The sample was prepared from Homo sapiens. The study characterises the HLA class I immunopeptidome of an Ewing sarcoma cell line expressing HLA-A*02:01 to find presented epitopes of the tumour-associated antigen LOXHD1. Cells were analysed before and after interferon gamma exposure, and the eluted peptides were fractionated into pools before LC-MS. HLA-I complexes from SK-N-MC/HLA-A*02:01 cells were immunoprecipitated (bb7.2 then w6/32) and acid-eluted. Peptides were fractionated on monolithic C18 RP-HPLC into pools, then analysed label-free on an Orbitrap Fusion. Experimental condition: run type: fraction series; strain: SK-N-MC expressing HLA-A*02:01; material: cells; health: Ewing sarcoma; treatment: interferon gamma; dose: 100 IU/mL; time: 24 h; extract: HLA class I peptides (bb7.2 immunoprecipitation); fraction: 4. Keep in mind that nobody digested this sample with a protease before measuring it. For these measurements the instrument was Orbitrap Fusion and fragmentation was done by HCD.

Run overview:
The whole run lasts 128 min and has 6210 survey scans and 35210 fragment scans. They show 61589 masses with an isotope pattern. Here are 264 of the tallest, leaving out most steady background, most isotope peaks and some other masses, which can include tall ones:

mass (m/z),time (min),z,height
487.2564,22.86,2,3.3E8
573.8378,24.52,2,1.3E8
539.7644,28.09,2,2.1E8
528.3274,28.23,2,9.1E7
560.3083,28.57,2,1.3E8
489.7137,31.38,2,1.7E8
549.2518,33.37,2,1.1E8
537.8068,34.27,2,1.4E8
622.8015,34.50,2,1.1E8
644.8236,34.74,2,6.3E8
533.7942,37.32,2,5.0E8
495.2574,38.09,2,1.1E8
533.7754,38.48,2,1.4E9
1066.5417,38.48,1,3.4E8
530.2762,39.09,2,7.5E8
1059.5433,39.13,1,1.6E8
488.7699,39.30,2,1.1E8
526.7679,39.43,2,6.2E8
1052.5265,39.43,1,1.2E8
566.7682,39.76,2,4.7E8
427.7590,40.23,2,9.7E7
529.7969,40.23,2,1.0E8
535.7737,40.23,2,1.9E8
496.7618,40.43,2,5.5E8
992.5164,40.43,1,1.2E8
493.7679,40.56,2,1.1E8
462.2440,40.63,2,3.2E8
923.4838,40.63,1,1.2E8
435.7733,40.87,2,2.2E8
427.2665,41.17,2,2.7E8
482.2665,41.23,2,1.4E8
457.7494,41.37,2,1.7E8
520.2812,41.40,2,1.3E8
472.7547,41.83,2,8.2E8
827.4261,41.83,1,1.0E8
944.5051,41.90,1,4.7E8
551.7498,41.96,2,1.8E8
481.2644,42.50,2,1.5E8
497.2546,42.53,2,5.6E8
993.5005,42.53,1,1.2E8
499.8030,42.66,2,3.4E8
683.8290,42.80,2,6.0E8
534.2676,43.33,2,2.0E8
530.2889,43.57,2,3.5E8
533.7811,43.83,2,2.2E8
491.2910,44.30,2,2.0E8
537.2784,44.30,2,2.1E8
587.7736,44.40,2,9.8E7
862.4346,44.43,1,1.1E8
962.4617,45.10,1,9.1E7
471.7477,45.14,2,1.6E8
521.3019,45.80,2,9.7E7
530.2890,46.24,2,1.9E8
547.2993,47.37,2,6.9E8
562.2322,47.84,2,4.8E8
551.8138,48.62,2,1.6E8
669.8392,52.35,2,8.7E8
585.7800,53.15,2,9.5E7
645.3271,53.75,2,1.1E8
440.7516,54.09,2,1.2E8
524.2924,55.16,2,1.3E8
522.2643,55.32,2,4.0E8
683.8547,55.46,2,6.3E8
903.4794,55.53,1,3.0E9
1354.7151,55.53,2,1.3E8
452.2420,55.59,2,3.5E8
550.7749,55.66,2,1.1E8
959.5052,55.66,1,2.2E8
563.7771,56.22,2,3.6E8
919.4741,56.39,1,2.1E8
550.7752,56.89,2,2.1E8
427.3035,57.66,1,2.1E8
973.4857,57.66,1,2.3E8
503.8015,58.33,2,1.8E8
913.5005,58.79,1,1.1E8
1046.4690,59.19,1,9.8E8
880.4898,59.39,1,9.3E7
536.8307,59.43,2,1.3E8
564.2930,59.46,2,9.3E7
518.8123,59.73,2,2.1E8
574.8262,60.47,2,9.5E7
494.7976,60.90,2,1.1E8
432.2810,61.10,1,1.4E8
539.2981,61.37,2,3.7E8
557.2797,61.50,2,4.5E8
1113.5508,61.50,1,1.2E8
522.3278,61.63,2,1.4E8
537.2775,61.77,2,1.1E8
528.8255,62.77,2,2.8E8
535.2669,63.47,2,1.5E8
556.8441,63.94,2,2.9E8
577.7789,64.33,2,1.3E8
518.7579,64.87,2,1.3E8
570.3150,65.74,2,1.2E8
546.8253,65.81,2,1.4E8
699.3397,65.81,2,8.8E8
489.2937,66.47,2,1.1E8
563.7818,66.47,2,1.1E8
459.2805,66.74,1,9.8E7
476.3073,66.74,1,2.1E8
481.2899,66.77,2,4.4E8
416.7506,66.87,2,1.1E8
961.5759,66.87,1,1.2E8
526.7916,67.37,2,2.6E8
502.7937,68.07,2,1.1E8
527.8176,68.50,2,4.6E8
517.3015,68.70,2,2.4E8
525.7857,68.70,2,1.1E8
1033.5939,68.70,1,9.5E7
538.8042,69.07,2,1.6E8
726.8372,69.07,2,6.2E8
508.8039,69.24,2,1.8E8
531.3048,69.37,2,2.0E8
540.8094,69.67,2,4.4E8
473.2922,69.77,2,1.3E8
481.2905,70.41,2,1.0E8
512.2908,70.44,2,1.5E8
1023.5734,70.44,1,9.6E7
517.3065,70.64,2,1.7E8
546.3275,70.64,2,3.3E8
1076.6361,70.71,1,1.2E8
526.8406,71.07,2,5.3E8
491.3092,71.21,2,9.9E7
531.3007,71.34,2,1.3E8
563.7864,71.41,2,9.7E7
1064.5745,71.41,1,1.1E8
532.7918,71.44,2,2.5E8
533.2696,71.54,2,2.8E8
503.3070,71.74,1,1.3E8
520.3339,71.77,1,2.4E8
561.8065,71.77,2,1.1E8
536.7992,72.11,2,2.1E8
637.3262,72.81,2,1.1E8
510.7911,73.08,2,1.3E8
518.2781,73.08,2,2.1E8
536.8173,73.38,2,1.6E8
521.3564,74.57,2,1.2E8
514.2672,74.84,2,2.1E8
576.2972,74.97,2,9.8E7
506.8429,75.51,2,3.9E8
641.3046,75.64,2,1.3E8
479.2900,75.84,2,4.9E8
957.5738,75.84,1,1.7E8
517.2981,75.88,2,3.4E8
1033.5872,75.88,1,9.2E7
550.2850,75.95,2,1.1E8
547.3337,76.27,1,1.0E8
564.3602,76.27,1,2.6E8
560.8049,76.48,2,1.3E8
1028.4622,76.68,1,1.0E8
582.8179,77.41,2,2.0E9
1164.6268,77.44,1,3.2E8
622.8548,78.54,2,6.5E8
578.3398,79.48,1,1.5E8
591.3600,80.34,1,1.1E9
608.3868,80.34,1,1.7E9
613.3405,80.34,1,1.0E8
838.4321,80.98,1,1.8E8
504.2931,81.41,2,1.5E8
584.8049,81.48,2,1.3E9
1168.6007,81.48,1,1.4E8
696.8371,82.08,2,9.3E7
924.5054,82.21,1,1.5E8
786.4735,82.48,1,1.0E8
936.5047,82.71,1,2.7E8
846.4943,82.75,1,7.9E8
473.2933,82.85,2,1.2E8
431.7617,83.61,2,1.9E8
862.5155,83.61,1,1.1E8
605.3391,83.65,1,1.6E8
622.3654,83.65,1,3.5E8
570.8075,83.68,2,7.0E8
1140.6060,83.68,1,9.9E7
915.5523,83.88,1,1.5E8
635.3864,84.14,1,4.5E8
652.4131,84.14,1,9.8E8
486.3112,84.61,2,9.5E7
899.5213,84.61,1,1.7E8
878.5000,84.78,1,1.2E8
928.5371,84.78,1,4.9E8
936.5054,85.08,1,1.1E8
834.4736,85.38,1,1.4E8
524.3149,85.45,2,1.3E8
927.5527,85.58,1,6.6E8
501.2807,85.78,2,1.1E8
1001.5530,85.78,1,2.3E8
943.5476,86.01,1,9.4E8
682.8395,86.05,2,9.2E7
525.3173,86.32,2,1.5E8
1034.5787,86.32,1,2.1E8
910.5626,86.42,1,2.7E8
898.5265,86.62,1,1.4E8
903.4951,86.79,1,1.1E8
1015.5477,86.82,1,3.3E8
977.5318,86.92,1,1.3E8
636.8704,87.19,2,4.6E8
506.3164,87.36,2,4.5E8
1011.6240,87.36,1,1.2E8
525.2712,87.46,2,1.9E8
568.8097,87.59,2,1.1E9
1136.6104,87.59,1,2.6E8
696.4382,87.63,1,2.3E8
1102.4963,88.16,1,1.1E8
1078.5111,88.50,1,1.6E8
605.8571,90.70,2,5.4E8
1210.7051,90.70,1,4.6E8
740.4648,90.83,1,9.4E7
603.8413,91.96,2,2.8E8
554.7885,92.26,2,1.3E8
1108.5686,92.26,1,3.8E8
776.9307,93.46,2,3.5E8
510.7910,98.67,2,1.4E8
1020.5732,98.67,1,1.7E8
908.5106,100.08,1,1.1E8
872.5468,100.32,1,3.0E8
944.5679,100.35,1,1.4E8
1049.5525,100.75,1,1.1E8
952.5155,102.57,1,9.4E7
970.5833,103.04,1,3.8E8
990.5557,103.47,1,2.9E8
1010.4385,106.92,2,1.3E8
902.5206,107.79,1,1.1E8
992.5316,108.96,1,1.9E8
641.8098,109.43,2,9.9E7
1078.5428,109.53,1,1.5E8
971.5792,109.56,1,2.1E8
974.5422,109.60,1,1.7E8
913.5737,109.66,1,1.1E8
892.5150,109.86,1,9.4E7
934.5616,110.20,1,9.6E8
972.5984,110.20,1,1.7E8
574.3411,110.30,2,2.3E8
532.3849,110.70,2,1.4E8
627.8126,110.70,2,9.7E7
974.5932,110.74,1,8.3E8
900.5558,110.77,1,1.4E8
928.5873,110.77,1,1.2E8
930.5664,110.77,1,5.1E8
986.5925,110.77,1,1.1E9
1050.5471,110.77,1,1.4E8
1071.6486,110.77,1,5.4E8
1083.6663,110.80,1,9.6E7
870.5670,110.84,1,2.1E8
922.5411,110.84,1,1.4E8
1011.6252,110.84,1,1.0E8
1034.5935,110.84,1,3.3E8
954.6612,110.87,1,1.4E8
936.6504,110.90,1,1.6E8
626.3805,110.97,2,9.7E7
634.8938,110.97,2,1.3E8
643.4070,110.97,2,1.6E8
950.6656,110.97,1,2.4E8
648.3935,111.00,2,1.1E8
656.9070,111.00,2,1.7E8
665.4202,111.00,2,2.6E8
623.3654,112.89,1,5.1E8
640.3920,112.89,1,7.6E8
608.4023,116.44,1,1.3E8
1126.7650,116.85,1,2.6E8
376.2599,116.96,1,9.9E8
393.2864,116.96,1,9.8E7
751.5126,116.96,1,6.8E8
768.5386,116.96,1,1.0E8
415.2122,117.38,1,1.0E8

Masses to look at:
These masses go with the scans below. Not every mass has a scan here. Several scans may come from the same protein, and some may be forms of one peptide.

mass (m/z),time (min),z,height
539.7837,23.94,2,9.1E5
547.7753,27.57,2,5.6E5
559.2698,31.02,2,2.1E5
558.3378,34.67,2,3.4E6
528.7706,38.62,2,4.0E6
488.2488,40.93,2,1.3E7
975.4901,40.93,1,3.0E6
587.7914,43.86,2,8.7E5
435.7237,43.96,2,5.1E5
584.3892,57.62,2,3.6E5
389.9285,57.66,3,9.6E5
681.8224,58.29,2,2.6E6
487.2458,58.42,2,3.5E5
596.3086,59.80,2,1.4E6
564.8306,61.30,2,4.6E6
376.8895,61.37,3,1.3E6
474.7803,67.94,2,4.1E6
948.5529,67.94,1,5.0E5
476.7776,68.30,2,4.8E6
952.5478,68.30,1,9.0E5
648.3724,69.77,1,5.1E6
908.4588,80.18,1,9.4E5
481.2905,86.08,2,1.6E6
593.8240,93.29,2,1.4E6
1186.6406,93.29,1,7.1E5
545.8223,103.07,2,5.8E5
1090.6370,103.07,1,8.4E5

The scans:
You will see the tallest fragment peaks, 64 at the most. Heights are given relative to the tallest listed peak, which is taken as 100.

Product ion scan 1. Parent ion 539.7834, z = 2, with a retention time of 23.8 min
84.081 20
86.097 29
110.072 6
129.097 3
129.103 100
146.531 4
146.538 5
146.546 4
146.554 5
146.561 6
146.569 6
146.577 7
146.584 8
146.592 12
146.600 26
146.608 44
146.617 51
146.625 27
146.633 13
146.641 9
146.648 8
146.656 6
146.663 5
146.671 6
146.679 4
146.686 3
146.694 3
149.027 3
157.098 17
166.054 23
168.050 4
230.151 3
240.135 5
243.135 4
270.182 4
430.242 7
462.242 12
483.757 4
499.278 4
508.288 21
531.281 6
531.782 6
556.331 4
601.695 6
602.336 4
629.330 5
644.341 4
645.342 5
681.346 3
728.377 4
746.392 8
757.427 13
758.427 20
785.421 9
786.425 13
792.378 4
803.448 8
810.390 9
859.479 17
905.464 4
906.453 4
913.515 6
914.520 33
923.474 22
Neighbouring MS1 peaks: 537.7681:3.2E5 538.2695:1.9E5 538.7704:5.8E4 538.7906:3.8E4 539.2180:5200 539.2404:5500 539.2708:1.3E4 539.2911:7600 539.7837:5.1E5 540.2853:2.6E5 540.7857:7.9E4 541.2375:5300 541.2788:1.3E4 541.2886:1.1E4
Interpretation: GVLERTEKM[Oxidation] (highly likely, 90%)
Source protein: Synaptosomal-associated protein 29 (SNAP29, O95721)
Fragment matches: y1 (166.05), b2 (157.10), b3 (270.18), b7 (785.42), b8 (913.52), y2-CH4SO (230.15), a2 (129.10), a7 (757.43), imm(K-NH3) (84.08), imm(L/I) (86.10)

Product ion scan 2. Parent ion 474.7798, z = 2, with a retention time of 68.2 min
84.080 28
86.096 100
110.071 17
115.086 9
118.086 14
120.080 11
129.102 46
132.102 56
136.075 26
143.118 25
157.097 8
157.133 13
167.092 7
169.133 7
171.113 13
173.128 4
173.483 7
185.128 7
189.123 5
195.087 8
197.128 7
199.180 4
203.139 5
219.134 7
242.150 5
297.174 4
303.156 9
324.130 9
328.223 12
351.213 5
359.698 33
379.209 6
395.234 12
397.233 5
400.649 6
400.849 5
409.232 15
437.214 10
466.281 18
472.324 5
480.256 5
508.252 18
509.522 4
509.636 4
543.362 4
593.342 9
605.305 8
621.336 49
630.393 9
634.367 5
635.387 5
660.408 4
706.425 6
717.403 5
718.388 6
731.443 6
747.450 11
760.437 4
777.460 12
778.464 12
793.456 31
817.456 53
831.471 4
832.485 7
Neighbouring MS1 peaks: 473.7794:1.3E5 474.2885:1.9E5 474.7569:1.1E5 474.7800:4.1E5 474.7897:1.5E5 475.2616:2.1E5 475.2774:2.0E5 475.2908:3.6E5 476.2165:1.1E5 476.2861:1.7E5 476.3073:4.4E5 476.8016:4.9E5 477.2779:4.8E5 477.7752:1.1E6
Interpretation: ALGHELPVL (almost certain, 98%)
Source protein: BH3-interacting domain death agonist (BID, P55957)
Fragment matches: y1 (132.10), y3 (328.22), b2 (185.13), b3 (242.15), b4 (379.21), b5 (508.25), b6 (621.34), b7 (718.39), b7 2+ (359.70), b8 (817.46), b8 2+ (409.23), a2 (157.13), a4 (351.21), a5 (480.26), a6 (593.34), int(GH-CO) (167.09), int(PV-CO) (169.13), int(GH) (195.09), int(PV) (197.13), int(GHE) (324.13), int(LGHE) (437.21), imm(L/I) (86.10), imm(H) (110.07)
Likely co-fragmented peptide: AVAAYLRAL, charge 2, m/z 474.29; its peaks: b2 (171.11), y2 (203.14), y4 (472.32), y5 (635.39), y6 (706.43), y7 (777.46)

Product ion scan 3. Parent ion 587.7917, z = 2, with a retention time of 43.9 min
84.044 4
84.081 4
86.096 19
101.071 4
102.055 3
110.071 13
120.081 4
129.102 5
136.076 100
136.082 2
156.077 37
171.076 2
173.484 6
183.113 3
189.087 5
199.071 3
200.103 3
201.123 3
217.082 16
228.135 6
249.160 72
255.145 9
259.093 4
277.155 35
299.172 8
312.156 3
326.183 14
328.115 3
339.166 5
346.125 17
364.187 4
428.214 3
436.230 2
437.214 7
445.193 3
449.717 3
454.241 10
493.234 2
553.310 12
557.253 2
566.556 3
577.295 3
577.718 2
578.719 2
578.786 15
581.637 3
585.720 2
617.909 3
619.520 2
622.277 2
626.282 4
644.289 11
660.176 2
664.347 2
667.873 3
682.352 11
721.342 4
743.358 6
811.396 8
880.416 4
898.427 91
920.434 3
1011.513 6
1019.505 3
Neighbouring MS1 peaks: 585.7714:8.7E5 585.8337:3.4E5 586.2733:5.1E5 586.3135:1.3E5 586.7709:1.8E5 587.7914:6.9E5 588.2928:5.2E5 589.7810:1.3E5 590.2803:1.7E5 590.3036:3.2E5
Interpretation: YLSEEVQAVH (almost certain, 99%)
Source protein: Ubiquitin carboxyl-terminal hydrolase 39 (USP39, Q53GS9)
Fragment matches: y1 (156.08), y2 (255.15), y3 (326.18), y4 (454.24), y5 (553.31), y6 (682.35), y7 (811.40), y8 (898.43), y8 2+ (449.72), y9 (1011.51), b2 (277.16), b3 (364.19), b4 (493.23), b5 (622.28), b6 (721.34), b8 (920.43), b9 (1019.51), y4-H2O (436.23), y4-NH3 (437.21), y6-H2O (664.35), y8-H2O (880.42), a2 (249.16), prec-H2O 2+ (578.79), int(LS-H2O) (183.11), int(SE-CO) (189.09), int(SE-H2O) (199.07), int(QA) (200.10), int(LS) (201.12), int(SE) (217.08), int(VQ) (228.14), int(EE) (259.09), int(VQA) (299.17), int(SEE-H2O) (328.12), int(SEE) (346.13), int(EVQA) (428.21), int(SEEV) (445.19), imm(E-H2O) (84.04), imm(L/I) (86.10), imm(Q) (101.07), imm(E) (102.06), imm(H) (110.07), imm(Y) (136.08)

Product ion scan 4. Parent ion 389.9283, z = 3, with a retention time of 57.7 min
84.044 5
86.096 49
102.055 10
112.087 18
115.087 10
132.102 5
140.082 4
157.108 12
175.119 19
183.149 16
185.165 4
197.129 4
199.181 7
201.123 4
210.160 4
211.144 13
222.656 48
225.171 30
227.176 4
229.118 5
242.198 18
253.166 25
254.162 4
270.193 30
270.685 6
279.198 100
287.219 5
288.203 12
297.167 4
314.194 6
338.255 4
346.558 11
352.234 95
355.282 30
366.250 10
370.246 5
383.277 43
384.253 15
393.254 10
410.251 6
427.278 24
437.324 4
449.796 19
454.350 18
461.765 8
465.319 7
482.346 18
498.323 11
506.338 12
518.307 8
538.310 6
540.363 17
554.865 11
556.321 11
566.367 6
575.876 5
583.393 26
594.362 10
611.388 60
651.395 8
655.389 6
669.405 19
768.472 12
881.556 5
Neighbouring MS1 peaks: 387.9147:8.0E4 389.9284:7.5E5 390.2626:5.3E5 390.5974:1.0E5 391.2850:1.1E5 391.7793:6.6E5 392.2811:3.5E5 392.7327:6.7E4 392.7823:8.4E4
Interpretation: RLIVELRRL (almost certain, 99%)
Source protein: Sigma non-opioid intracellular receptor 1 (SIGMAR1, Q99720)
Fragment matches: y1 (132.10), y2 (288.20), y3 2+ (222.66), y4 2+ (279.20), y6 2+ (393.25), y7 2+ (449.80), y8 2+ (506.34), b2 (270.19), b3 (383.28), b4 (482.35), b5 (611.39), y3-NH3 (427.28), y4-NH3 (540.36), y4-NH3 2+ (270.69), y5-NH3 (669.41), y6-NH3 (768.47), y7-NH3 (881.56), b2-NH3 (253.17), b3-NH3 (366.25), b4-NH3 (465.32), b5-NH3 (594.36), a2 (242.20), a3 (355.28), a4 (454.35), a5 (583.39), prec-NH3 3+ (384.25), int(LI-CO) (199.18), int(VE-CO) (201.12), int(LI) (227.18), int(VE) (229.12), imm(E-H2O) (84.04), imm(L/I) (86.10), imm(E) (102.06), imm(R-NH3) (112.09)

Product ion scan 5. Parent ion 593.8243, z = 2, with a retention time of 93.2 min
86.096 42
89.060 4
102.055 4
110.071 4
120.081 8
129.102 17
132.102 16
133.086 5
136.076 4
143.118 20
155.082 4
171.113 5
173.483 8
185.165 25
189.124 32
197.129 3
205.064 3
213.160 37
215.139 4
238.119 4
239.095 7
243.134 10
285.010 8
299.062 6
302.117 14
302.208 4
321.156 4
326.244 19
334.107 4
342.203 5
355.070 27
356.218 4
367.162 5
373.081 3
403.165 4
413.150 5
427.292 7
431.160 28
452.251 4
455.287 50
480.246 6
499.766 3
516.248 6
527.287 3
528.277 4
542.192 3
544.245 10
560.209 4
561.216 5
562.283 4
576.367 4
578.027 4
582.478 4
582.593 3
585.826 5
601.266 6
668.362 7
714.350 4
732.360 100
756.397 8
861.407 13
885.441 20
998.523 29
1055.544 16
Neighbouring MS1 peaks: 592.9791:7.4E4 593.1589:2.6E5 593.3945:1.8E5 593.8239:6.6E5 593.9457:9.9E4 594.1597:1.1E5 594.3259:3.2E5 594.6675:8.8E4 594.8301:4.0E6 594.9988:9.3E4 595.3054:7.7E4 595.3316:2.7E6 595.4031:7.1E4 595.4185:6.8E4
Interpretation: VLLEPGM[Oxidation]ELGI (almost certain, 99%)
Source protein: Apolipoprotein L1 (APOL1, O14791)
Fragment matches: y1 (132.10), y2 (189.12), y3 (302.21), y7 (732.36), y8 (861.41), b2 (213.16), b3 (326.24), b4 (455.29), b7 (756.40), b8 (885.44), b9 (998.52), b10 (1055.54), y2-H2O (171.11), y7-CH4SO (668.36), y7-H2O (714.35), a2 (185.17), a4 (427.29), int(PG) (155.08), int(GM[Oxidation]) (205.06), int(LE-CO) (215.14), int(LE) (243.13), int(PGM[Oxidation]) (302.12), int(GM[Oxidation]E) (334.11), int(LLE) (356.22), int(EPGM[Oxidation]) (431.16), int(PGM[Oxidation]EL) (544.25), int(PGM[Oxidation]ELG) (601.27), imm(L/I) (86.10), imm(E) (102.06)

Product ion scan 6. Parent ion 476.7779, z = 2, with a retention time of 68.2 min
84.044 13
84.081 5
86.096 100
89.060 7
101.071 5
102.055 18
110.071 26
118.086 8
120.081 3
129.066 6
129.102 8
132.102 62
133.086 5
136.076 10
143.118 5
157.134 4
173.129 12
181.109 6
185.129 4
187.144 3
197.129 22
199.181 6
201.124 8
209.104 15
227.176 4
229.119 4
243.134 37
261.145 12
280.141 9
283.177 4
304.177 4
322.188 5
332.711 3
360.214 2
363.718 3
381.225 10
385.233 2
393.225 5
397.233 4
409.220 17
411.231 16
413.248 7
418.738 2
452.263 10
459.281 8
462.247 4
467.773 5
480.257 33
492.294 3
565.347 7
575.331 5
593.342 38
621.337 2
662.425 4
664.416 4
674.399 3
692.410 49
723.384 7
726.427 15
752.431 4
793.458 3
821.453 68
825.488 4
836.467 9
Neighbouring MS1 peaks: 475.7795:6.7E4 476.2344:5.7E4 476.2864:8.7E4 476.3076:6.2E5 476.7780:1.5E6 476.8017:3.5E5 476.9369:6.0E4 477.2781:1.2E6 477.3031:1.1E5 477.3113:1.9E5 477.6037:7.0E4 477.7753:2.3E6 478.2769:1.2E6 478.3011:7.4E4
Interpretation: SLAHALVEI (almost certain, 99%)
Source protein: DNA repair protein RAD50 (RAD50, Q92878)
Fragment matches: y1 (132.10), y2 (261.15), y3 (360.21), y7 (752.43), b2 (201.12), b4 (409.22), b5 (480.26), b6 (593.34), b7 (692.41), b8 (821.45), b8 2+ (411.23), y2-H2O (243.13), b5-H2O (462.25), b6-H2O (575.33), b7-H2O (674.40), a2 (173.13), a4 (381.23), a5 (452.26), a6 (565.35), a7 (664.42), a8 (793.46), prec-H2O 2+ (467.77), int(LA-CO) (157.13), int(AH-CO) (181.11), int(LA) (185.13), int(AH) (209.10), int(VE) (229.12), int(AHA) (280.14), int(LAH) (322.19), int(LAHA) (393.23), imm(E-H2O) (84.04), imm(L/I) (86.10), imm(E) (102.06), imm(H) (110.07)

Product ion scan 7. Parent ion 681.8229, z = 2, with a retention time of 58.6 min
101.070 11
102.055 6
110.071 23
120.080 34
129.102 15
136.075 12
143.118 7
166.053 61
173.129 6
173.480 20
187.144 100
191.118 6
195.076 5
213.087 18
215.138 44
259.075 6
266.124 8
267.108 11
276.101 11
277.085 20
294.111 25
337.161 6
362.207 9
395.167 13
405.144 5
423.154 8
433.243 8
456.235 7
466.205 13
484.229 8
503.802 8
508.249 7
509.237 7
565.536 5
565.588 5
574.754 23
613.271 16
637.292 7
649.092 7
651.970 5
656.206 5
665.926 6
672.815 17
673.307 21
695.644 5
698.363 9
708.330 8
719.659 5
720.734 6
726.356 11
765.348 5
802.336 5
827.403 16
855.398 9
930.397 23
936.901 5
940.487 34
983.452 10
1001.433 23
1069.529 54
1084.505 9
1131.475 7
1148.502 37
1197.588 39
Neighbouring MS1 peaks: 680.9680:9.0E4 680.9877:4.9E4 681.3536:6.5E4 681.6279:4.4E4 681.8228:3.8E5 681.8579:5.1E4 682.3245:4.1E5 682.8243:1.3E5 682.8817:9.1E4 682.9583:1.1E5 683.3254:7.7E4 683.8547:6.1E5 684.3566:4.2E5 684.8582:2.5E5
Interpretation: TLFAGAHELEQM[Oxidation] (almost certain, 99%)
Source protein: Mitogen-activated protein kinase 6 (MAPK6, Q16659)
Fragment matches: y1 (166.05), y2 (294.11), y3 (423.15), y6 (802.34), y8 (930.40), y9 (1001.43), y10 (1148.50), y10 2+ (574.75), b2 (215.14), b3 (362.21), b4 (433.24), b7 (698.36), b8 (827.40), b9 (940.49), b10 (1069.53), b11 (1197.59), y2-H2O (276.10), y2-NH3 (277.09), y3-H2O (405.14), y10-CH4SO (1084.51), y10-NH3 (1131.48), a2 (187.14), prec-H2O 2+ (672.82), prec-NH3 2+ (673.31), int(GAH) (266.12), int(HE) (267.11), int(AGAH) (337.16), int(GAHE) (395.17), int(HELE) (509.24), imm(Q) (101.07), imm(E) (102.06), imm(H) (110.07), imm(F) (120.08)

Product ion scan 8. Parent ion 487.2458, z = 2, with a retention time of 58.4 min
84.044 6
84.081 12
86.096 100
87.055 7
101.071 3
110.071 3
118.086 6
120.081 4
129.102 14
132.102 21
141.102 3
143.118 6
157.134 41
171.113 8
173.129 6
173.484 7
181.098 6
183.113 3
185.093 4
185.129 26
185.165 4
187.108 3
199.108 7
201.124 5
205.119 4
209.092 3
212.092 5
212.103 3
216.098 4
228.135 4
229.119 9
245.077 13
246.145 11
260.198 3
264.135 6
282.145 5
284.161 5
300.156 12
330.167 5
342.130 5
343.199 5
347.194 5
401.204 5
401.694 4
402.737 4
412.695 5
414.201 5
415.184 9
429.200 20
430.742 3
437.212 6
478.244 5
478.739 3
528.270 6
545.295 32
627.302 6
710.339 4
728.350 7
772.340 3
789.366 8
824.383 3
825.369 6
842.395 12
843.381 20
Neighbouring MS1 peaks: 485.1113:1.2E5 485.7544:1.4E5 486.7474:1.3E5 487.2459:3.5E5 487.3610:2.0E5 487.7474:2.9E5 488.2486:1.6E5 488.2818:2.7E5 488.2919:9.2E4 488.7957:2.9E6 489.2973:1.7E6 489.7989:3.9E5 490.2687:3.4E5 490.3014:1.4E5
Interpretation: ALDEPTTNL (almost certain, 99%)
Source protein: DNA repair protein RAD50 (RAD50, Q92878)
Fragment matches: y1 (132.10), y2 (246.15), y3 (347.19), y5 (545.30), y7 (789.37), b2 (185.13), b3 (300.16), b4 (429.20), b6 (627.30), b7 (728.35), b8 (842.40), y2-H2O (228.14), y2-NH3 (229.12), y3-NH3 (330.17), y5-NH3 (528.27), y7-NH3 (772.34), b3-H2O (282.15), b7-H2O (710.34), b8-H2O (824.38), b8-NH3 (825.37), a2 (157.13), a4 (401.20), prec-H2O 2+ (478.24), prec-NH3 2+ (478.74), int(PT-CO) (171.11), int(PT-H2O) (181.10), int(PT) (199.11), int(TN) (216.10), int(DE) (245.08), int(DEP) (342.13), int(PTTN) (414.20), imm(E-H2O) (84.04), imm(L/I) (86.10), imm(N) (87.06)

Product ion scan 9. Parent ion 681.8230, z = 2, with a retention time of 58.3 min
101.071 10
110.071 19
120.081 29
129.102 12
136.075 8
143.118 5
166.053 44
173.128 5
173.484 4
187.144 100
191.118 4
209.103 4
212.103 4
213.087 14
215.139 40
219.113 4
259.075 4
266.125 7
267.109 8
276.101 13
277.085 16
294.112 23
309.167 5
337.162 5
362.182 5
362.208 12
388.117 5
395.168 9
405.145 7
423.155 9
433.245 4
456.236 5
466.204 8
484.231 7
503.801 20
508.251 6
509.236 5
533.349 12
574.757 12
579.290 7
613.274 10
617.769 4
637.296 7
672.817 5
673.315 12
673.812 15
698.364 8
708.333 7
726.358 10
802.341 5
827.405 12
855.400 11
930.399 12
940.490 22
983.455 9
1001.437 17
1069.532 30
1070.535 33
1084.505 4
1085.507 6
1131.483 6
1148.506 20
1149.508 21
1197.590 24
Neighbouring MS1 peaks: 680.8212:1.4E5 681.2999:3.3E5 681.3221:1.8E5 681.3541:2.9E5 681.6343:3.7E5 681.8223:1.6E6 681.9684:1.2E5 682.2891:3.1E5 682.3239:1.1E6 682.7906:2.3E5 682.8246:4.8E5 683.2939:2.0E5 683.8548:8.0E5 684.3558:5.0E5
The same precursor as scan 7 and at about the same time. Shared peaks include scan 7's y1, y2, y3, y6, y8, y9, y10 and y10 2+.
Interpretation: TLFAGAHELEQM[Oxidation] (almost certain, 99%)
Source protein: Mitogen-activated protein kinase 6 (MAPK6, Q16659)
Fragment matches: y1 (166.05), y2 (294.11), y3 (423.16), y6 (802.34), y8 (930.40), y9 (1001.44), y10 (1148.51), y10 2+ (574.76), b2 (215.14), b3 (362.21), b4 (433.25), b7 (698.36), b8 (827.41), b9 (940.49), b10 (1069.53), b11 (1197.59), y2-H2O (276.10), y2-NH3 (277.09), y3-H2O (405.15), y10-CH4SO (1084.51), y10-NH3 (1131.48), a2 (187.14), prec-H2O 2+ (672.82), prec-NH3 2+ (673.32), int(FA-CO) (191.12), int(AH) (209.10), int(FA) (219.11), int(GAH) (266.13), int(HE) (267.11), int(AGAH) (337.16), int(GAHE) (395.17), int(HELE) (509.24), imm(Q) (101.07), imm(H) (110.07), imm(F) (120.08), prec-NH3 2+ M+1 (673.81), b10 M+1 (1070.54), y10 M+1 (1149.51)

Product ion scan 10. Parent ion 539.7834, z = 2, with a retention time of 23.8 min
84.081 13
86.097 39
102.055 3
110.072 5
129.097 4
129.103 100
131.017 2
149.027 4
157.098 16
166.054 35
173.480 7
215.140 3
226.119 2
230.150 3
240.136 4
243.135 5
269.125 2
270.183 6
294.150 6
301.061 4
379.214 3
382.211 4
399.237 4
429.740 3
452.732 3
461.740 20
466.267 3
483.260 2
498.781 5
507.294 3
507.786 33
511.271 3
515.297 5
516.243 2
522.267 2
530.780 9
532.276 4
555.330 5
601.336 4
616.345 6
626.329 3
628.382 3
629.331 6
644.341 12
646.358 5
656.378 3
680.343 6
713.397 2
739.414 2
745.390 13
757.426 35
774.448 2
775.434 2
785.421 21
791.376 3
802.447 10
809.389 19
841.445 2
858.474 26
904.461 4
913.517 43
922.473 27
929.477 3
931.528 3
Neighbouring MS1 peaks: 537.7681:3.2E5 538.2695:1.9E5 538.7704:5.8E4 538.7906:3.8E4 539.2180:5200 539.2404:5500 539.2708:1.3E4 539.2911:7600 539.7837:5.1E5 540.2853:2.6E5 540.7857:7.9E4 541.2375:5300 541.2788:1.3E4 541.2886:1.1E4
Same precursor as scan 1 and at about the same time. The peaks in common include scan 1's b2, b3, b7, b8 and y1.
Interpretation: GVLERTEKM[Oxidation] (almost certain, 99%)
Source protein: Synaptosomal-associated protein 29 (SNAP29, O95721)
Fragment matches: y1 (166.05), y2 (294.15), y5 (680.34), y6 (809.39), y7 (922.47), y7 2+ (461.74), y8 2+ (511.27), b2 (157.10), b3 (270.18), b5 (555.33), b6 (656.38), b7 (785.42), b8 (913.52), y2-CH4SO (230.15), y5-CH4SO (616.35), y6-CH4SO (745.39), y6-H2O (791.38), y7-CH4SO (858.47), y7-H2O (904.46), y7-CH4SO 2+ (429.74), y7-H2O 2+ (452.73), a2 (129.10), a6 (628.38), a7 (757.43), prec-CH4SO 2+ (507.79), prec-H2O 2+ (530.78), int(LE-CO) (215.14), int(LE) (243.14), int(LER) (399.24), int(RTEK) (515.30), int(ERTE) (516.24), imm(K-NH3) (84.08), imm(L/I) (86.10), imm(E) (102.06)

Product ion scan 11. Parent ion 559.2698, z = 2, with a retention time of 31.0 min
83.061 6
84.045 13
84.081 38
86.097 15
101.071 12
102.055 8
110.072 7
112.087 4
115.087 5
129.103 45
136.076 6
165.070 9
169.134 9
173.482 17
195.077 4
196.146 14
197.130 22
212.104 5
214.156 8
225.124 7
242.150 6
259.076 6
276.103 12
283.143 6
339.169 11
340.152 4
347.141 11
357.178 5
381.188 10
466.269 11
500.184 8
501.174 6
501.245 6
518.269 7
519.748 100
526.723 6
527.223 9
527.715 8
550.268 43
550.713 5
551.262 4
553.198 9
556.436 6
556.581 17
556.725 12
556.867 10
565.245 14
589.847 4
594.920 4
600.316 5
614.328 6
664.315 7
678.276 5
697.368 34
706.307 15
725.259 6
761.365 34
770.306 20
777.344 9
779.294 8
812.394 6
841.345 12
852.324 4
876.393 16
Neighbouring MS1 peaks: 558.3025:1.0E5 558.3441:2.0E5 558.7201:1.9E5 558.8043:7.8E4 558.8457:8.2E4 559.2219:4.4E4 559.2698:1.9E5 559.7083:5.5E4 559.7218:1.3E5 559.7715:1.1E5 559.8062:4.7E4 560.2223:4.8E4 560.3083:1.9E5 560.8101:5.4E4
Interpretation: QLDPVNERM[Oxidation] (highly likely, 90%)
Source protein: ATP-dependent RNA helicase A (DHX9, Q08211)
Fragment matches: y4 (565.25), y5 (664.32), y6 (761.37), y6 2+ (381.19), y7 (876.39), b2 (242.15), b3 (357.18), y4-CH4SO (501.25), y5-CH4SO (600.32), y6-CH4SO (697.37), y7-CH4SO (812.39), b2-NH3 (225.12), b3-H2O (339.17), b3-NH3 (340.15), a1 (101.07), a2 (214.16), prec-H2O 2+ (550.27), imm(E-H2O) (84.05), imm(L/I) (86.10), imm(E) (102.06), imm(R-NH3) (112.09)

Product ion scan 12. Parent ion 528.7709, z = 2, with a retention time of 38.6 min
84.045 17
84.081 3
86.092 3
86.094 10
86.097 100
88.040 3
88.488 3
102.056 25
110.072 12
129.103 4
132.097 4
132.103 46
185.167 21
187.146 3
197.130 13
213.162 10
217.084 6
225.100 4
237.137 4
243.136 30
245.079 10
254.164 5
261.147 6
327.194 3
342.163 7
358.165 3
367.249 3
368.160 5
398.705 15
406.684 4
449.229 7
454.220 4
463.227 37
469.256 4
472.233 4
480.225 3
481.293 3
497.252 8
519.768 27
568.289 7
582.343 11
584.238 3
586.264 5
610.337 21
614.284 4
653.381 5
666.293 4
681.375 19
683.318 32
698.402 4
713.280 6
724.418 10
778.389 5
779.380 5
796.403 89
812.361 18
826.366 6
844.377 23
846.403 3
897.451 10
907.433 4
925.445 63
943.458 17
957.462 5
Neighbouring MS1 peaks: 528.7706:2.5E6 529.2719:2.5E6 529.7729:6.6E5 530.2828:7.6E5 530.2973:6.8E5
Interpretation: LPRNEADEL (almost certain, 99%)
Source protein: Apolipoprotein L1 (APOL1, O14791)
Fragment matches: y1 (132.10), y2 (261.15), y7 (846.40), y8 (943.46), y8 2+ (472.23), b3 (367.25), b4 (481.29), b5 (610.34), b6 (681.38), b7 (796.40), b7 2+ (398.71), b8 (925.45), b8 2+ (463.23), y2-H2O (243.14), y3-H2O (358.17), b7-H2O (778.39), b7-NH3 (779.38), b8-H2O (907.43), b8-H2O 2+ (454.22), a5 (582.34), a6 (653.38), a8 (897.45), prec-H2O 2+ (519.77), int(DE-CO) (217.08), int(DE) (245.08), int(PR) (254.16), int(PRNE) (497.25), int(PRNEA) (568.29), int(PRNEAD) (683.32), imm(E-H2O) (84.05), imm(L/I) (86.10), imm(D) (88.04), imm(E) (102.06)

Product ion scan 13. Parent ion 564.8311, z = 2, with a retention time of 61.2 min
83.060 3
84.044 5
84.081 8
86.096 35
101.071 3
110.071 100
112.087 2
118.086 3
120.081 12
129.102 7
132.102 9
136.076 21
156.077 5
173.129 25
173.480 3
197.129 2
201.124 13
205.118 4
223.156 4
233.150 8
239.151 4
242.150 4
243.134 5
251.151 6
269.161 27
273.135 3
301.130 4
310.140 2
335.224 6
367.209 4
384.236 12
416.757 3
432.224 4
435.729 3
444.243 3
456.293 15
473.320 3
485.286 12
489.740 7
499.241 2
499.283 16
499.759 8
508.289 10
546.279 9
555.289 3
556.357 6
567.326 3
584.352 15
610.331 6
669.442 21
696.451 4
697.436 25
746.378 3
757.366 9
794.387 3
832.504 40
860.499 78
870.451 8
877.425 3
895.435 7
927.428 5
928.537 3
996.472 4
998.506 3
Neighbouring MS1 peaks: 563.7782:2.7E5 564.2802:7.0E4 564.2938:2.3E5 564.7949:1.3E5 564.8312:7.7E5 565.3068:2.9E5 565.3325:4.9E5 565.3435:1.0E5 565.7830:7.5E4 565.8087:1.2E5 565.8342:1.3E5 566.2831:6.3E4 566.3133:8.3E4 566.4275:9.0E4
Interpretation: SLVRQLYHL (almost certain, 99%)
Source protein: ATP-dependent RNA helicase A (DHX9, Q08211)
Fragment matches: y1 (132.10), y2 (269.16), y3 (432.22), y7 (928.54), b2 (201.12), b4 (456.29), b5 (584.35), b6 (697.44), b7 (860.50), b8 2+ (499.28), y2-H2O (251.15), b5-NH3 (567.33), a2 (173.13), a5 (556.36), a6 (669.44), a7 (832.50), int(QL) (242.15), int(YH-CO) (273.14), int(YH) (301.13), int(VRQ) (384.24), imm(Q-NH3) (84.04), imm(L/I) (86.10), imm(Q) (101.07), imm(H) (110.07), imm(R-NH3) (112.09), imm(Y) (136.08)

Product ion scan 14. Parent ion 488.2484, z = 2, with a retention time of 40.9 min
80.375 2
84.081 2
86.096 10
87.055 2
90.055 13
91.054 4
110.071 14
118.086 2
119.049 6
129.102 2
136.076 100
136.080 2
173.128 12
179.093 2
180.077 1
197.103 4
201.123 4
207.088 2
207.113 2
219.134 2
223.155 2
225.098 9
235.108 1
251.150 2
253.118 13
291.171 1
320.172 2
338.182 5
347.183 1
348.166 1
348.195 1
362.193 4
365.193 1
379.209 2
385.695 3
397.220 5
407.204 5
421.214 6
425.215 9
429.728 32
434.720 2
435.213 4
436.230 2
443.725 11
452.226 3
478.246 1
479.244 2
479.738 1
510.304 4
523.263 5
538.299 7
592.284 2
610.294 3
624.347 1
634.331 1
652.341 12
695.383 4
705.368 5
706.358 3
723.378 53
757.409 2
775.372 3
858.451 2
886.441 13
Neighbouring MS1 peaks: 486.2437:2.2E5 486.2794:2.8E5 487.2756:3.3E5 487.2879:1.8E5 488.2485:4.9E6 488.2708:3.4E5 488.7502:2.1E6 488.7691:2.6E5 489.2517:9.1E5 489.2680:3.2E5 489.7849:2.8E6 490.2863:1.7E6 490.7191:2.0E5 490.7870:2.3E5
Interpretation: SLSHINAYA (highly likely, 95%)
Source protein: Ubiquitin carboxyl-terminal hydrolase 39 (USP39, Q53GS9)
Fragment matches: y1 (90.06), y2 (253.12), y7 (775.37), b2 (201.12), b4 (425.22), b5 (538.30), b6 (652.34), b7 (723.38), b7 2+ (362.19), b8 (886.44), b8 2+ (443.73), y2-H2O (235.11), b4-H2O (407.20), b6-H2O (634.33), b7-H2O (705.37), b7-NH3 (706.36), b8-H2O 2+ (434.72), b8-NH3 2+ (435.21), a2 (173.13), a4 (397.22), a5 (510.30), a6 (624.35), a7 (695.38), a8 (858.45), prec-H2O 2+ (479.24), prec-NH3 2+ (479.74), int(SH-CO) (197.10), int(SH-H2O) (207.09), int(HI-CO) (223.16), int(SH) (225.10), int(HI) (251.15), int(LSH-H2O) (320.17), int(LSH) (338.18), int(HIN) (365.19), int(HINA) (436.23), int(SHIN) (452.23), imm(L/I) (86.10), imm(N) (87.06), imm(H) (110.07), imm(Y) (136.08)

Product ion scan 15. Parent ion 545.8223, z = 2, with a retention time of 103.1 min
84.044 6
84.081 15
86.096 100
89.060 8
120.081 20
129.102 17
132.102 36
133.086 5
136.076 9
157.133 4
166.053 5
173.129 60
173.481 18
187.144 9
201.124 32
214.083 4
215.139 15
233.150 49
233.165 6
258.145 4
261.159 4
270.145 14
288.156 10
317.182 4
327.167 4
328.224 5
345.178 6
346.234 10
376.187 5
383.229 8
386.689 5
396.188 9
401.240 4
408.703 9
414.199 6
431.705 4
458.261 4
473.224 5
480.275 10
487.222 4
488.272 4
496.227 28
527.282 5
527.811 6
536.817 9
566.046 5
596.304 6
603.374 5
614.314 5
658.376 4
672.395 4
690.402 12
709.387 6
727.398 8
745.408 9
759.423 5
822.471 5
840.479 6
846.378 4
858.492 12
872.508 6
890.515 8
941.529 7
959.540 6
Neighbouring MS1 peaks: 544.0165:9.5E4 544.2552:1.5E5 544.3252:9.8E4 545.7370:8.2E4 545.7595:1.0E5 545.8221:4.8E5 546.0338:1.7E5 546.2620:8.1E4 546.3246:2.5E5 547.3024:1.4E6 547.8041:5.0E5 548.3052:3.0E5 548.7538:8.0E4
Interpretation: SLSISSGILTL (almost certain, 99%)
Source protein: Apolipoprotein L1 (APOL1, O14791)
Fragment matches: y1 (132.10), y2 (233.15), y3 (346.23), y6 (603.37), y7 (690.40), y9 (890.52), b2 (201.12), b3 (288.16), b4 (401.24), b5 (488.27), b8 (745.41), b9 (858.49), b10 (959.54), y2-H2O (215.14), y3-H2O (328.22), y7-H2O (672.40), y9-H2O (872.51), b3-H2O (270.15), b4-H2O (383.23), b7-H2O (614.31), b8-H2O (727.40), b9-H2O (840.48), b10-H2O (941.53), a2 (173.13), prec-H2O 2+ (536.82), int(SGI) (258.15), int(ISSG) (345.18), imm(L/I) (86.10)

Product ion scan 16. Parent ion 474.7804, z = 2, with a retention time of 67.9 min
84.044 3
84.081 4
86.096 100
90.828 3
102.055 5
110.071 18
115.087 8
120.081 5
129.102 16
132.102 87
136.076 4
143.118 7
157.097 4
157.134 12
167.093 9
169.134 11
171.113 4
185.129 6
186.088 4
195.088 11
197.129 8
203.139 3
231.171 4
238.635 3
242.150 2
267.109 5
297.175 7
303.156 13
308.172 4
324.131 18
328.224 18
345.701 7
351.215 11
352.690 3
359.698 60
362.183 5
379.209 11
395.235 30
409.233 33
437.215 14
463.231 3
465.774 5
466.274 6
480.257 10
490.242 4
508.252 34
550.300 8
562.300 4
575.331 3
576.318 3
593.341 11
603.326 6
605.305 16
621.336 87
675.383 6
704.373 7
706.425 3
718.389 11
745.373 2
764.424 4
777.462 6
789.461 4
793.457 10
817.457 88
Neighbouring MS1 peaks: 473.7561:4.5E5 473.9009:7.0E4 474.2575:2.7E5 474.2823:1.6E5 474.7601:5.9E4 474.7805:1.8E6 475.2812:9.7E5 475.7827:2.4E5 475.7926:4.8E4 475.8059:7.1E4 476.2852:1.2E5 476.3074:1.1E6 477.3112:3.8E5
Same precursor as scan 2 and at about the same time. Recurring here: scan 2's b5, b6, b7, b7 2+, b8, b8 2+, y1 and y3.
Interpretation: ALGHELPVL (almost certain, 99%)
Source protein: BH3-interacting domain death agonist (BID, P55957)
Fragment matches: y1 (132.10), y2 (231.17), y3 (328.22), y7 (764.42), b2 (185.13), b3 (242.15), b4 (379.21), b5 (508.25), b6 (621.34), b7 (718.39), b7 2+ (359.70), b8 (817.46), b8 2+ (409.23), b5-H2O (490.24), b6-H2O (603.33), a2 (157.13), a4 (351.22), a5 (480.26), a6 (593.34), a8 (789.46), prec-H2O 2+ (465.77), int(LG-CO) (143.12), int(GH-CO) (167.09), int(PV-CO) (169.13), int(LG) (171.11), int(GH) (195.09), int(PV) (197.13), int(HE) (267.11), int(LGH) (308.17), int(GHE) (324.13), int(LGHE) (437.22), imm(E-H2O) (84.04), imm(L/I) (86.10), imm(E) (102.06), imm(H) (110.07), prec-H2O 2+ M+1 (466.27)

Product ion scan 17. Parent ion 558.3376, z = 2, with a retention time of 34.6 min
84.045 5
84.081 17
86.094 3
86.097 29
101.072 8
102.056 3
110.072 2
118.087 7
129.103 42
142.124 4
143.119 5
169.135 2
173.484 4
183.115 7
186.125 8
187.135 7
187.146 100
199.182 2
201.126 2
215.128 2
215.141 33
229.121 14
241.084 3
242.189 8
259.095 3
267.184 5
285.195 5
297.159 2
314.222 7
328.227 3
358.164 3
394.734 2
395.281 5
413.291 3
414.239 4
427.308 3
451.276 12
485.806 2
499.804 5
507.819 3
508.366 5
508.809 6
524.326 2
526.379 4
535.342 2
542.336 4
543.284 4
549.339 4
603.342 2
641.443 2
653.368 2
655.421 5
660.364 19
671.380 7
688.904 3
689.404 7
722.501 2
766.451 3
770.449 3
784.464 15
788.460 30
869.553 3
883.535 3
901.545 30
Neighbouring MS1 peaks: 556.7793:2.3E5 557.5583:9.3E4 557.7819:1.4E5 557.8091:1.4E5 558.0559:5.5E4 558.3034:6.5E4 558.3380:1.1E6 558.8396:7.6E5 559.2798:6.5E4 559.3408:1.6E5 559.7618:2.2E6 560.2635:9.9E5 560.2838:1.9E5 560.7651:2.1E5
Interpretation: TIIKGKVEEV (almost certain, 99%)
Source protein: Protein arginine N-methyltransferase 1 (PRMT1, Q99873)
Fragment matches: y1 (118.09), y5 (603.34), y6 (660.36), y7 (788.46), y7 2+ (394.73), y8 (901.55), y8 2+ (451.28), y9 2+ (507.82), b2 (215.14), b3 (328.23), b6 (641.44), b8 (869.55), b9 2+ (499.80), y2-H2O (229.12), y3-H2O (358.16), y7-H2O (770.45), y8-H2O (883.54), b7-H2O (722.50), a2 (187.15), prec-H2O 2+ (549.34), int(KG) (186.13), int(EE-H2O) (241.08), int(IK) (242.19), int(EE) (259.10), int(GKV) (285.20), int(KGK) (314.22), int(KGKV) (413.29), int(GKVE) (414.24), int(IKGK) (427.31), imm(E-H2O) (84.05), imm(K-NH3) (84.08), imm(L/I) (86.10), imm(E) (102.06)

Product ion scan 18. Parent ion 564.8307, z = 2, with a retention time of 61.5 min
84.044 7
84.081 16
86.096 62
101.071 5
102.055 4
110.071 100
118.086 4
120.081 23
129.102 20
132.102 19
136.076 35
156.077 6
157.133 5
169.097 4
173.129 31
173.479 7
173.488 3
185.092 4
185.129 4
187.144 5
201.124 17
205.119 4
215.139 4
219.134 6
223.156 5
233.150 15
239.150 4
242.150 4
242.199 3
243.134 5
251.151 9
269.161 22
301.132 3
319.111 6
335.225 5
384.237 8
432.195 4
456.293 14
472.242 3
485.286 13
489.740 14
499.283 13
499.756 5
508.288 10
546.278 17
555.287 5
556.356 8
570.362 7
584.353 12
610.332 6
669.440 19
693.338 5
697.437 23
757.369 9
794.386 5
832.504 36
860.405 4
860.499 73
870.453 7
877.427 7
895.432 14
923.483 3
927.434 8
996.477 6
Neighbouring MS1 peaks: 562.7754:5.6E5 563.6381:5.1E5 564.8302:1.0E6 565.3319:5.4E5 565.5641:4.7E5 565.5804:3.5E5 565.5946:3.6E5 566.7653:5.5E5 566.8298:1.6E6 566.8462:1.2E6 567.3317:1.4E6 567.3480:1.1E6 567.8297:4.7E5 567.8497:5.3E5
Same precursor as scan 13 and at about the same time. Shared peaks include scan 13's b2, b4, b5, b6, b7, b8 2+, y1 and y2.
Interpretation: SLVRQLYHL (almost certain, 99%)
Source protein: ATP-dependent RNA helicase A (DHX9, Q08211)
Fragment matches: y1 (132.10), y2 (269.16), b2 (201.12), b4 (456.29), b5 (584.35), b6 (697.44), b7 (860.50), b8 2+ (499.28), y2-H2O (251.15), a2 (173.13), a5 (556.36), a6 (669.44), a7 (832.50), int(QL) (242.15), int(YH) (301.13), int(VRQ) (384.24), imm(Q-NH3) (84.04), imm(L/I) (86.10), imm(Q) (101.07), imm(H) (110.07), imm(Y) (136.08)

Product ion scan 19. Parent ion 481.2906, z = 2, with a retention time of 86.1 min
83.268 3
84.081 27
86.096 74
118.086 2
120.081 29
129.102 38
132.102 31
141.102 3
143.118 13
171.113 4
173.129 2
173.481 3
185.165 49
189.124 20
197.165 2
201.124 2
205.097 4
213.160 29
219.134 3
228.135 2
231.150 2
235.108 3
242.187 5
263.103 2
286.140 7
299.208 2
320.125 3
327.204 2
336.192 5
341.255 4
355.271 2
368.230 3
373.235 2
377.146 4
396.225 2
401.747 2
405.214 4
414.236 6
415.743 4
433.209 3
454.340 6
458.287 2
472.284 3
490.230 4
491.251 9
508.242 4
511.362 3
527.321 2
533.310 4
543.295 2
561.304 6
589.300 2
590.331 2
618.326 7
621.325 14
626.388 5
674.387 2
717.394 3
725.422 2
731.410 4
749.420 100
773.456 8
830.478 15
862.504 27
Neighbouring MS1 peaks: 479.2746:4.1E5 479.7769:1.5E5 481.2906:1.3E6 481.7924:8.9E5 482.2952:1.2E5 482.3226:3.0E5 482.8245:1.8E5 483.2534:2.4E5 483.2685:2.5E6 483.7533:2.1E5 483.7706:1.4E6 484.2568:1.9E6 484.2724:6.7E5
Interpretation: VLKIGDFGL (highly likely, 95%)
Source protein: Mitogen-activated protein kinase 6 (MAPK6, Q16659) (or a close relative)
Fragment matches: y1 (132.10), y2 (189.12), y3 (336.19), y5 (508.24), y6 (621.33), y7 (749.42), y8 (862.50), b2 (213.16), b3 (341.26), b4 (454.34), b5 (511.36), b6 (626.39), b7 (773.46), b8 (830.48), b8 2+ (415.74), y2-H2O (171.11), y4-H2O (433.21), y5-H2O (490.23), y7-H2O (731.41), a2 (185.17), prec-H2O 2+ (472.28), int(FG) (205.10), int(DF-CO) (235.11), int(LK) (242.19), int(DF) (263.10), int(IGD) (286.14), int(KIG) (299.21), int(GDF) (320.13), int(LKI) (355.27), int(GDFG) (377.15), int(KIGD) (414.24), imm(K-NH3) (84.08), imm(L/I) (86.10), imm(F) (120.08)

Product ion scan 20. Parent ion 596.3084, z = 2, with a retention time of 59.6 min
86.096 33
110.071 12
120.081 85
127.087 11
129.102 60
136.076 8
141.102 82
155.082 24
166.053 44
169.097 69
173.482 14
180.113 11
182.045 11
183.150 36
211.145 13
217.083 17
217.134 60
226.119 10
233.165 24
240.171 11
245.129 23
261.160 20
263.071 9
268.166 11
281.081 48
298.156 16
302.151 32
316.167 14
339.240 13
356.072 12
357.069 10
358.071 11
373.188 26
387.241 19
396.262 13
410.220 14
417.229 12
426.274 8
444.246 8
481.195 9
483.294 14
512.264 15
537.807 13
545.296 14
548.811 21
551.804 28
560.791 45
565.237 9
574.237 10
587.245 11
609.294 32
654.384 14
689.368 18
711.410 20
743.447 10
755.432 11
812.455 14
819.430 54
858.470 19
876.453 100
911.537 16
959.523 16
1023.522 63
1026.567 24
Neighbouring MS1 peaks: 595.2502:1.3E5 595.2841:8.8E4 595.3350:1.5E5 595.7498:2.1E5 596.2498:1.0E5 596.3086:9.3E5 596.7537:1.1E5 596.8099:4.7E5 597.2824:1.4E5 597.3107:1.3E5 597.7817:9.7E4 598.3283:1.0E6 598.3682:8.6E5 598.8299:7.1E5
Interpretation: APFGPIKSIDM[Oxidation] (almost certain, 99%)
Source protein: Poly(U)-binding-splicing factor PUF60 (PUF60, Q9UHX1)
Fragment matches: y1 (166.05), y2 (281.08), y4 (481.20), y5 (609.29), y7 (819.43), y7 2+ (410.22), y8 (876.45), y9 (1023.52), y9 2+ (512.26), y10 2+ (560.79), b2 (169.10), b3 (316.17), b4 (373.19), b9 (911.54), b10 (1026.57), y2-CH4SO (217.08), y2-H2O (263.07), y5-CH4SO (545.30), y7-CH4SO (755.43), y8-CH4SO (812.46), y9-CH4SO (959.52), b3-H2O (298.16), a2 (141.10), int(GP-CO) (127.09), int(GP) (155.08), int(PI-CO) (183.15), int(PI) (211.15), int(PF-CO) (217.13), int(PF) (245.13), int(GPI) (268.17), int(PFG) (302.15), int(PIK) (339.24), int(GPIK) (396.26), int(PIKS) (426.27), int(KSID) (444.25), int(PIKSID) (654.38), imm(L/I) (86.10), imm(F) (120.08)

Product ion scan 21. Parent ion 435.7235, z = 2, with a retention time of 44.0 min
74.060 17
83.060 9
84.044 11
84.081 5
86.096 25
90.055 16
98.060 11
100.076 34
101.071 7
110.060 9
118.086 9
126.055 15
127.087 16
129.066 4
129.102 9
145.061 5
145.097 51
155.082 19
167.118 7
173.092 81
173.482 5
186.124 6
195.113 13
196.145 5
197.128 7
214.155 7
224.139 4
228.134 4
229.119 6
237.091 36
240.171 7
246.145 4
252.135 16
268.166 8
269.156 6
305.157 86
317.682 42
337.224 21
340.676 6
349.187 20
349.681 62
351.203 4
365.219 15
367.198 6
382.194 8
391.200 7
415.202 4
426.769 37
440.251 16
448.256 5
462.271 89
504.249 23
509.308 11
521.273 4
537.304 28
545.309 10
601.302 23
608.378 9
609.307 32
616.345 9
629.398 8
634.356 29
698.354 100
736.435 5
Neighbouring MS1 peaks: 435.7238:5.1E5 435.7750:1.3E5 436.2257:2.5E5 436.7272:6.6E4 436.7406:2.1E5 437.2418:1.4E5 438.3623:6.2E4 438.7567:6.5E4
Interpretation: ATPPPGIM[Oxidation]A (almost certain, 99%)
Source protein: Small nuclear ribonucleoprotein-associated protein N (SNRPN, P63162)
Fragment matches: y1 (90.06), y2 (237.09), y5 (504.25), y6 (601.30), y7 (698.35), b2 (173.09), b4 (367.20), b6 (521.27), b7 (634.36), y5-CH4SO (440.25), y6-CH4SO (537.30), b2-H2O (155.08), b3-H2O (252.14), b4-H2O (349.19), b7-H2O (616.35), a2 (145.10), int(PGI) (268.17), int(PPGI) (365.22), int(PGIM[Oxidation]) (415.20), int(PPPGI) (462.27), int(PPPGIM[Oxidation]) (609.31), imm(T) (74.06), imm(L/I) (86.10)

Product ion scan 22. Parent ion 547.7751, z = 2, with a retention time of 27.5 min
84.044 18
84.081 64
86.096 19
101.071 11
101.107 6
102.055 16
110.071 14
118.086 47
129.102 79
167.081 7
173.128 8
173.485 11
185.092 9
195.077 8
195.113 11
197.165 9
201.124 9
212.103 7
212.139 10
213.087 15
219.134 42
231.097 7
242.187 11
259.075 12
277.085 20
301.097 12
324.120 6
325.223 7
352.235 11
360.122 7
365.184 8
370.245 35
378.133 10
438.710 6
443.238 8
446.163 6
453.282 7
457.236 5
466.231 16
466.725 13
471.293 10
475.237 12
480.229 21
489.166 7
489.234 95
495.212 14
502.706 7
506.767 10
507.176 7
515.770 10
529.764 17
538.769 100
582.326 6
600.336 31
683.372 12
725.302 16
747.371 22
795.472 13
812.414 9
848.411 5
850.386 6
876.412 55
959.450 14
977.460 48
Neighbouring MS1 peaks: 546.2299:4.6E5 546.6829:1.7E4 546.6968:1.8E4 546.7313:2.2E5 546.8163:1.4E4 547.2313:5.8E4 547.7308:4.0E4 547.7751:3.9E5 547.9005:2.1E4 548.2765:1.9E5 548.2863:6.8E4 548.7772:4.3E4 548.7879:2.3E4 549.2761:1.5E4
Interpretation: KIQTEM[Oxidation]ETV (almost certain, 99%)
Source protein: Zinc finger protein 222 (ZNF222, Q9UK12) (or a close relative)
Fragment matches: y1 (118.09), y2 (219.13), y4 (495.21), y6 (725.30), b2 (242.19), b3 (370.25), b4 (471.29), b5 (600.34), b6 (747.37), b7 (876.41), b7 2+ (438.71), b8 (977.46), b8 2+ (489.23), y2-H2O (201.12), b3-H2O (352.24), b4-H2O (453.28), b5-H2O (582.33), b6-CH4SO (683.37), b6-H2O 2+ (365.18), b7-CH4SO (812.41), b8-H2O (959.45), b8-H2O 2+ (480.23), a1 (101.11), prec-H2O 2+ (538.77), int(TE-H2O) (213.09), int(TE) (231.10), int(EM[Oxidation]-H2O) (259.08), int(EM[Oxidation]) (277.09), int(TEM[Oxidation]-H2O) (360.12), int(TEM[Oxidation]) (378.13), int(TEM[Oxidation]E) (507.18), imm(E-H2O) (84.04), imm(K-NH3) (84.08), imm(L/I) (86.10), imm(Q) (101.07), imm(E) (102.06)

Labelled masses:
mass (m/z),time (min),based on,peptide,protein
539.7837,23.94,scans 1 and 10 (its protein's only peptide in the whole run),GVLERTEKM[Oxidation],SNAP29 (rests on one peptide)
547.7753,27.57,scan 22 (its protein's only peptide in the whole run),KIQTEM[Oxidation]ETV,ZNF222 (or a close relative) (rests on one peptide)
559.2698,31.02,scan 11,QLDPVNERM[Oxidation],DHX9
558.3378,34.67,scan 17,TIIKGKVEEV,PRMT1
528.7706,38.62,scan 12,LPRNEADEL,APOL1
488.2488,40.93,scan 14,SLSHINAYA,USP39
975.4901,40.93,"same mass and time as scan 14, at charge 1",SLSHINAYA,USP39
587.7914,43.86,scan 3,YLSEEVQAVH,USP39
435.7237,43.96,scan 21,ATPPPGIM[Oxidation]A,SNRPN
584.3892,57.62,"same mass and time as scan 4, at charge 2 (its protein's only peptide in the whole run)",RLIVELRRL,SIGMAR1 (rests on one peptide)
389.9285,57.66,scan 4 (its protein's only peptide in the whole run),RLIVELRRL,SIGMAR1 (rests on one peptide)
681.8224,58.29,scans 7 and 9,TLFAGAHELEQM[Oxidation],MAPK6
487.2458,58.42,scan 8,ALDEPTTNL,RAD50
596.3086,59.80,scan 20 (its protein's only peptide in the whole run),APFGPIKSIDM[Oxidation],PUF60 (rests on one peptide)
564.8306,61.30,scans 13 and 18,SLVRQLYHL,DHX9
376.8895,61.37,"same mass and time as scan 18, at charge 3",SLVRQLYHL,DHX9
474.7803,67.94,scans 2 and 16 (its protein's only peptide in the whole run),ALGHELPVL,BID (rests on one peptide)
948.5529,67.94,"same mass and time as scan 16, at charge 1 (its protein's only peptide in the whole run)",ALGHELPVL,BID (rests on one peptide)
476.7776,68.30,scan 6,SLAHALVEI,RAD50
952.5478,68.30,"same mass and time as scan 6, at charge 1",SLAHALVEI,RAD50
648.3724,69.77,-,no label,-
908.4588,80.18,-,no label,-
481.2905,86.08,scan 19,VLKIGDFGL,MAPK6 (or a close relative)
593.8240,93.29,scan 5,VLLEPGM[Oxidation]ELGI,APOL1
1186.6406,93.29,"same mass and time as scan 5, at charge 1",VLLEPGM[Oxidation]ELGI,APOL1
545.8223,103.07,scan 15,SLSISSGILTL,APOL1
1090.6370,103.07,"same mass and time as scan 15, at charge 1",SLSISSGILTL,APOL1

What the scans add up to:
- Scans 3 and 14: 2 peptides of Ubiquitin carboxyl-terminal hydrolase 39 (USP39, Q53GS9). These scans cover residues 127-135 and 483-492 of its 565 residues.
- Scans 5, 12 and 15: 3 peptides of Apolipoprotein L1 (APOL1, O14791). These scans cover residues 103-111, 181-191 and 206-216 of its 398 residues.
- Scans 6 and 8: 2 peptides of DNA repair protein RAD50 (RAD50, Q92878). These scans cover residues 1229-1237 and 1244-1252 of its 1312 residues.
- Scans 7, 9 and 19: 2 peptides of Mitogen-activated protein kinase 6 (MAPK6, Q16659). These scans cover residues 166-174 and 230-241 of its 721 residues. 1 of the peptides could also come from a close relative.
- Scans 11, 13 and 18: 2 peptides of ATP-dependent RNA helicase A (DHX9, Q08211). These scans cover residues 245-253 and 1123-1131 of its 1270 residues.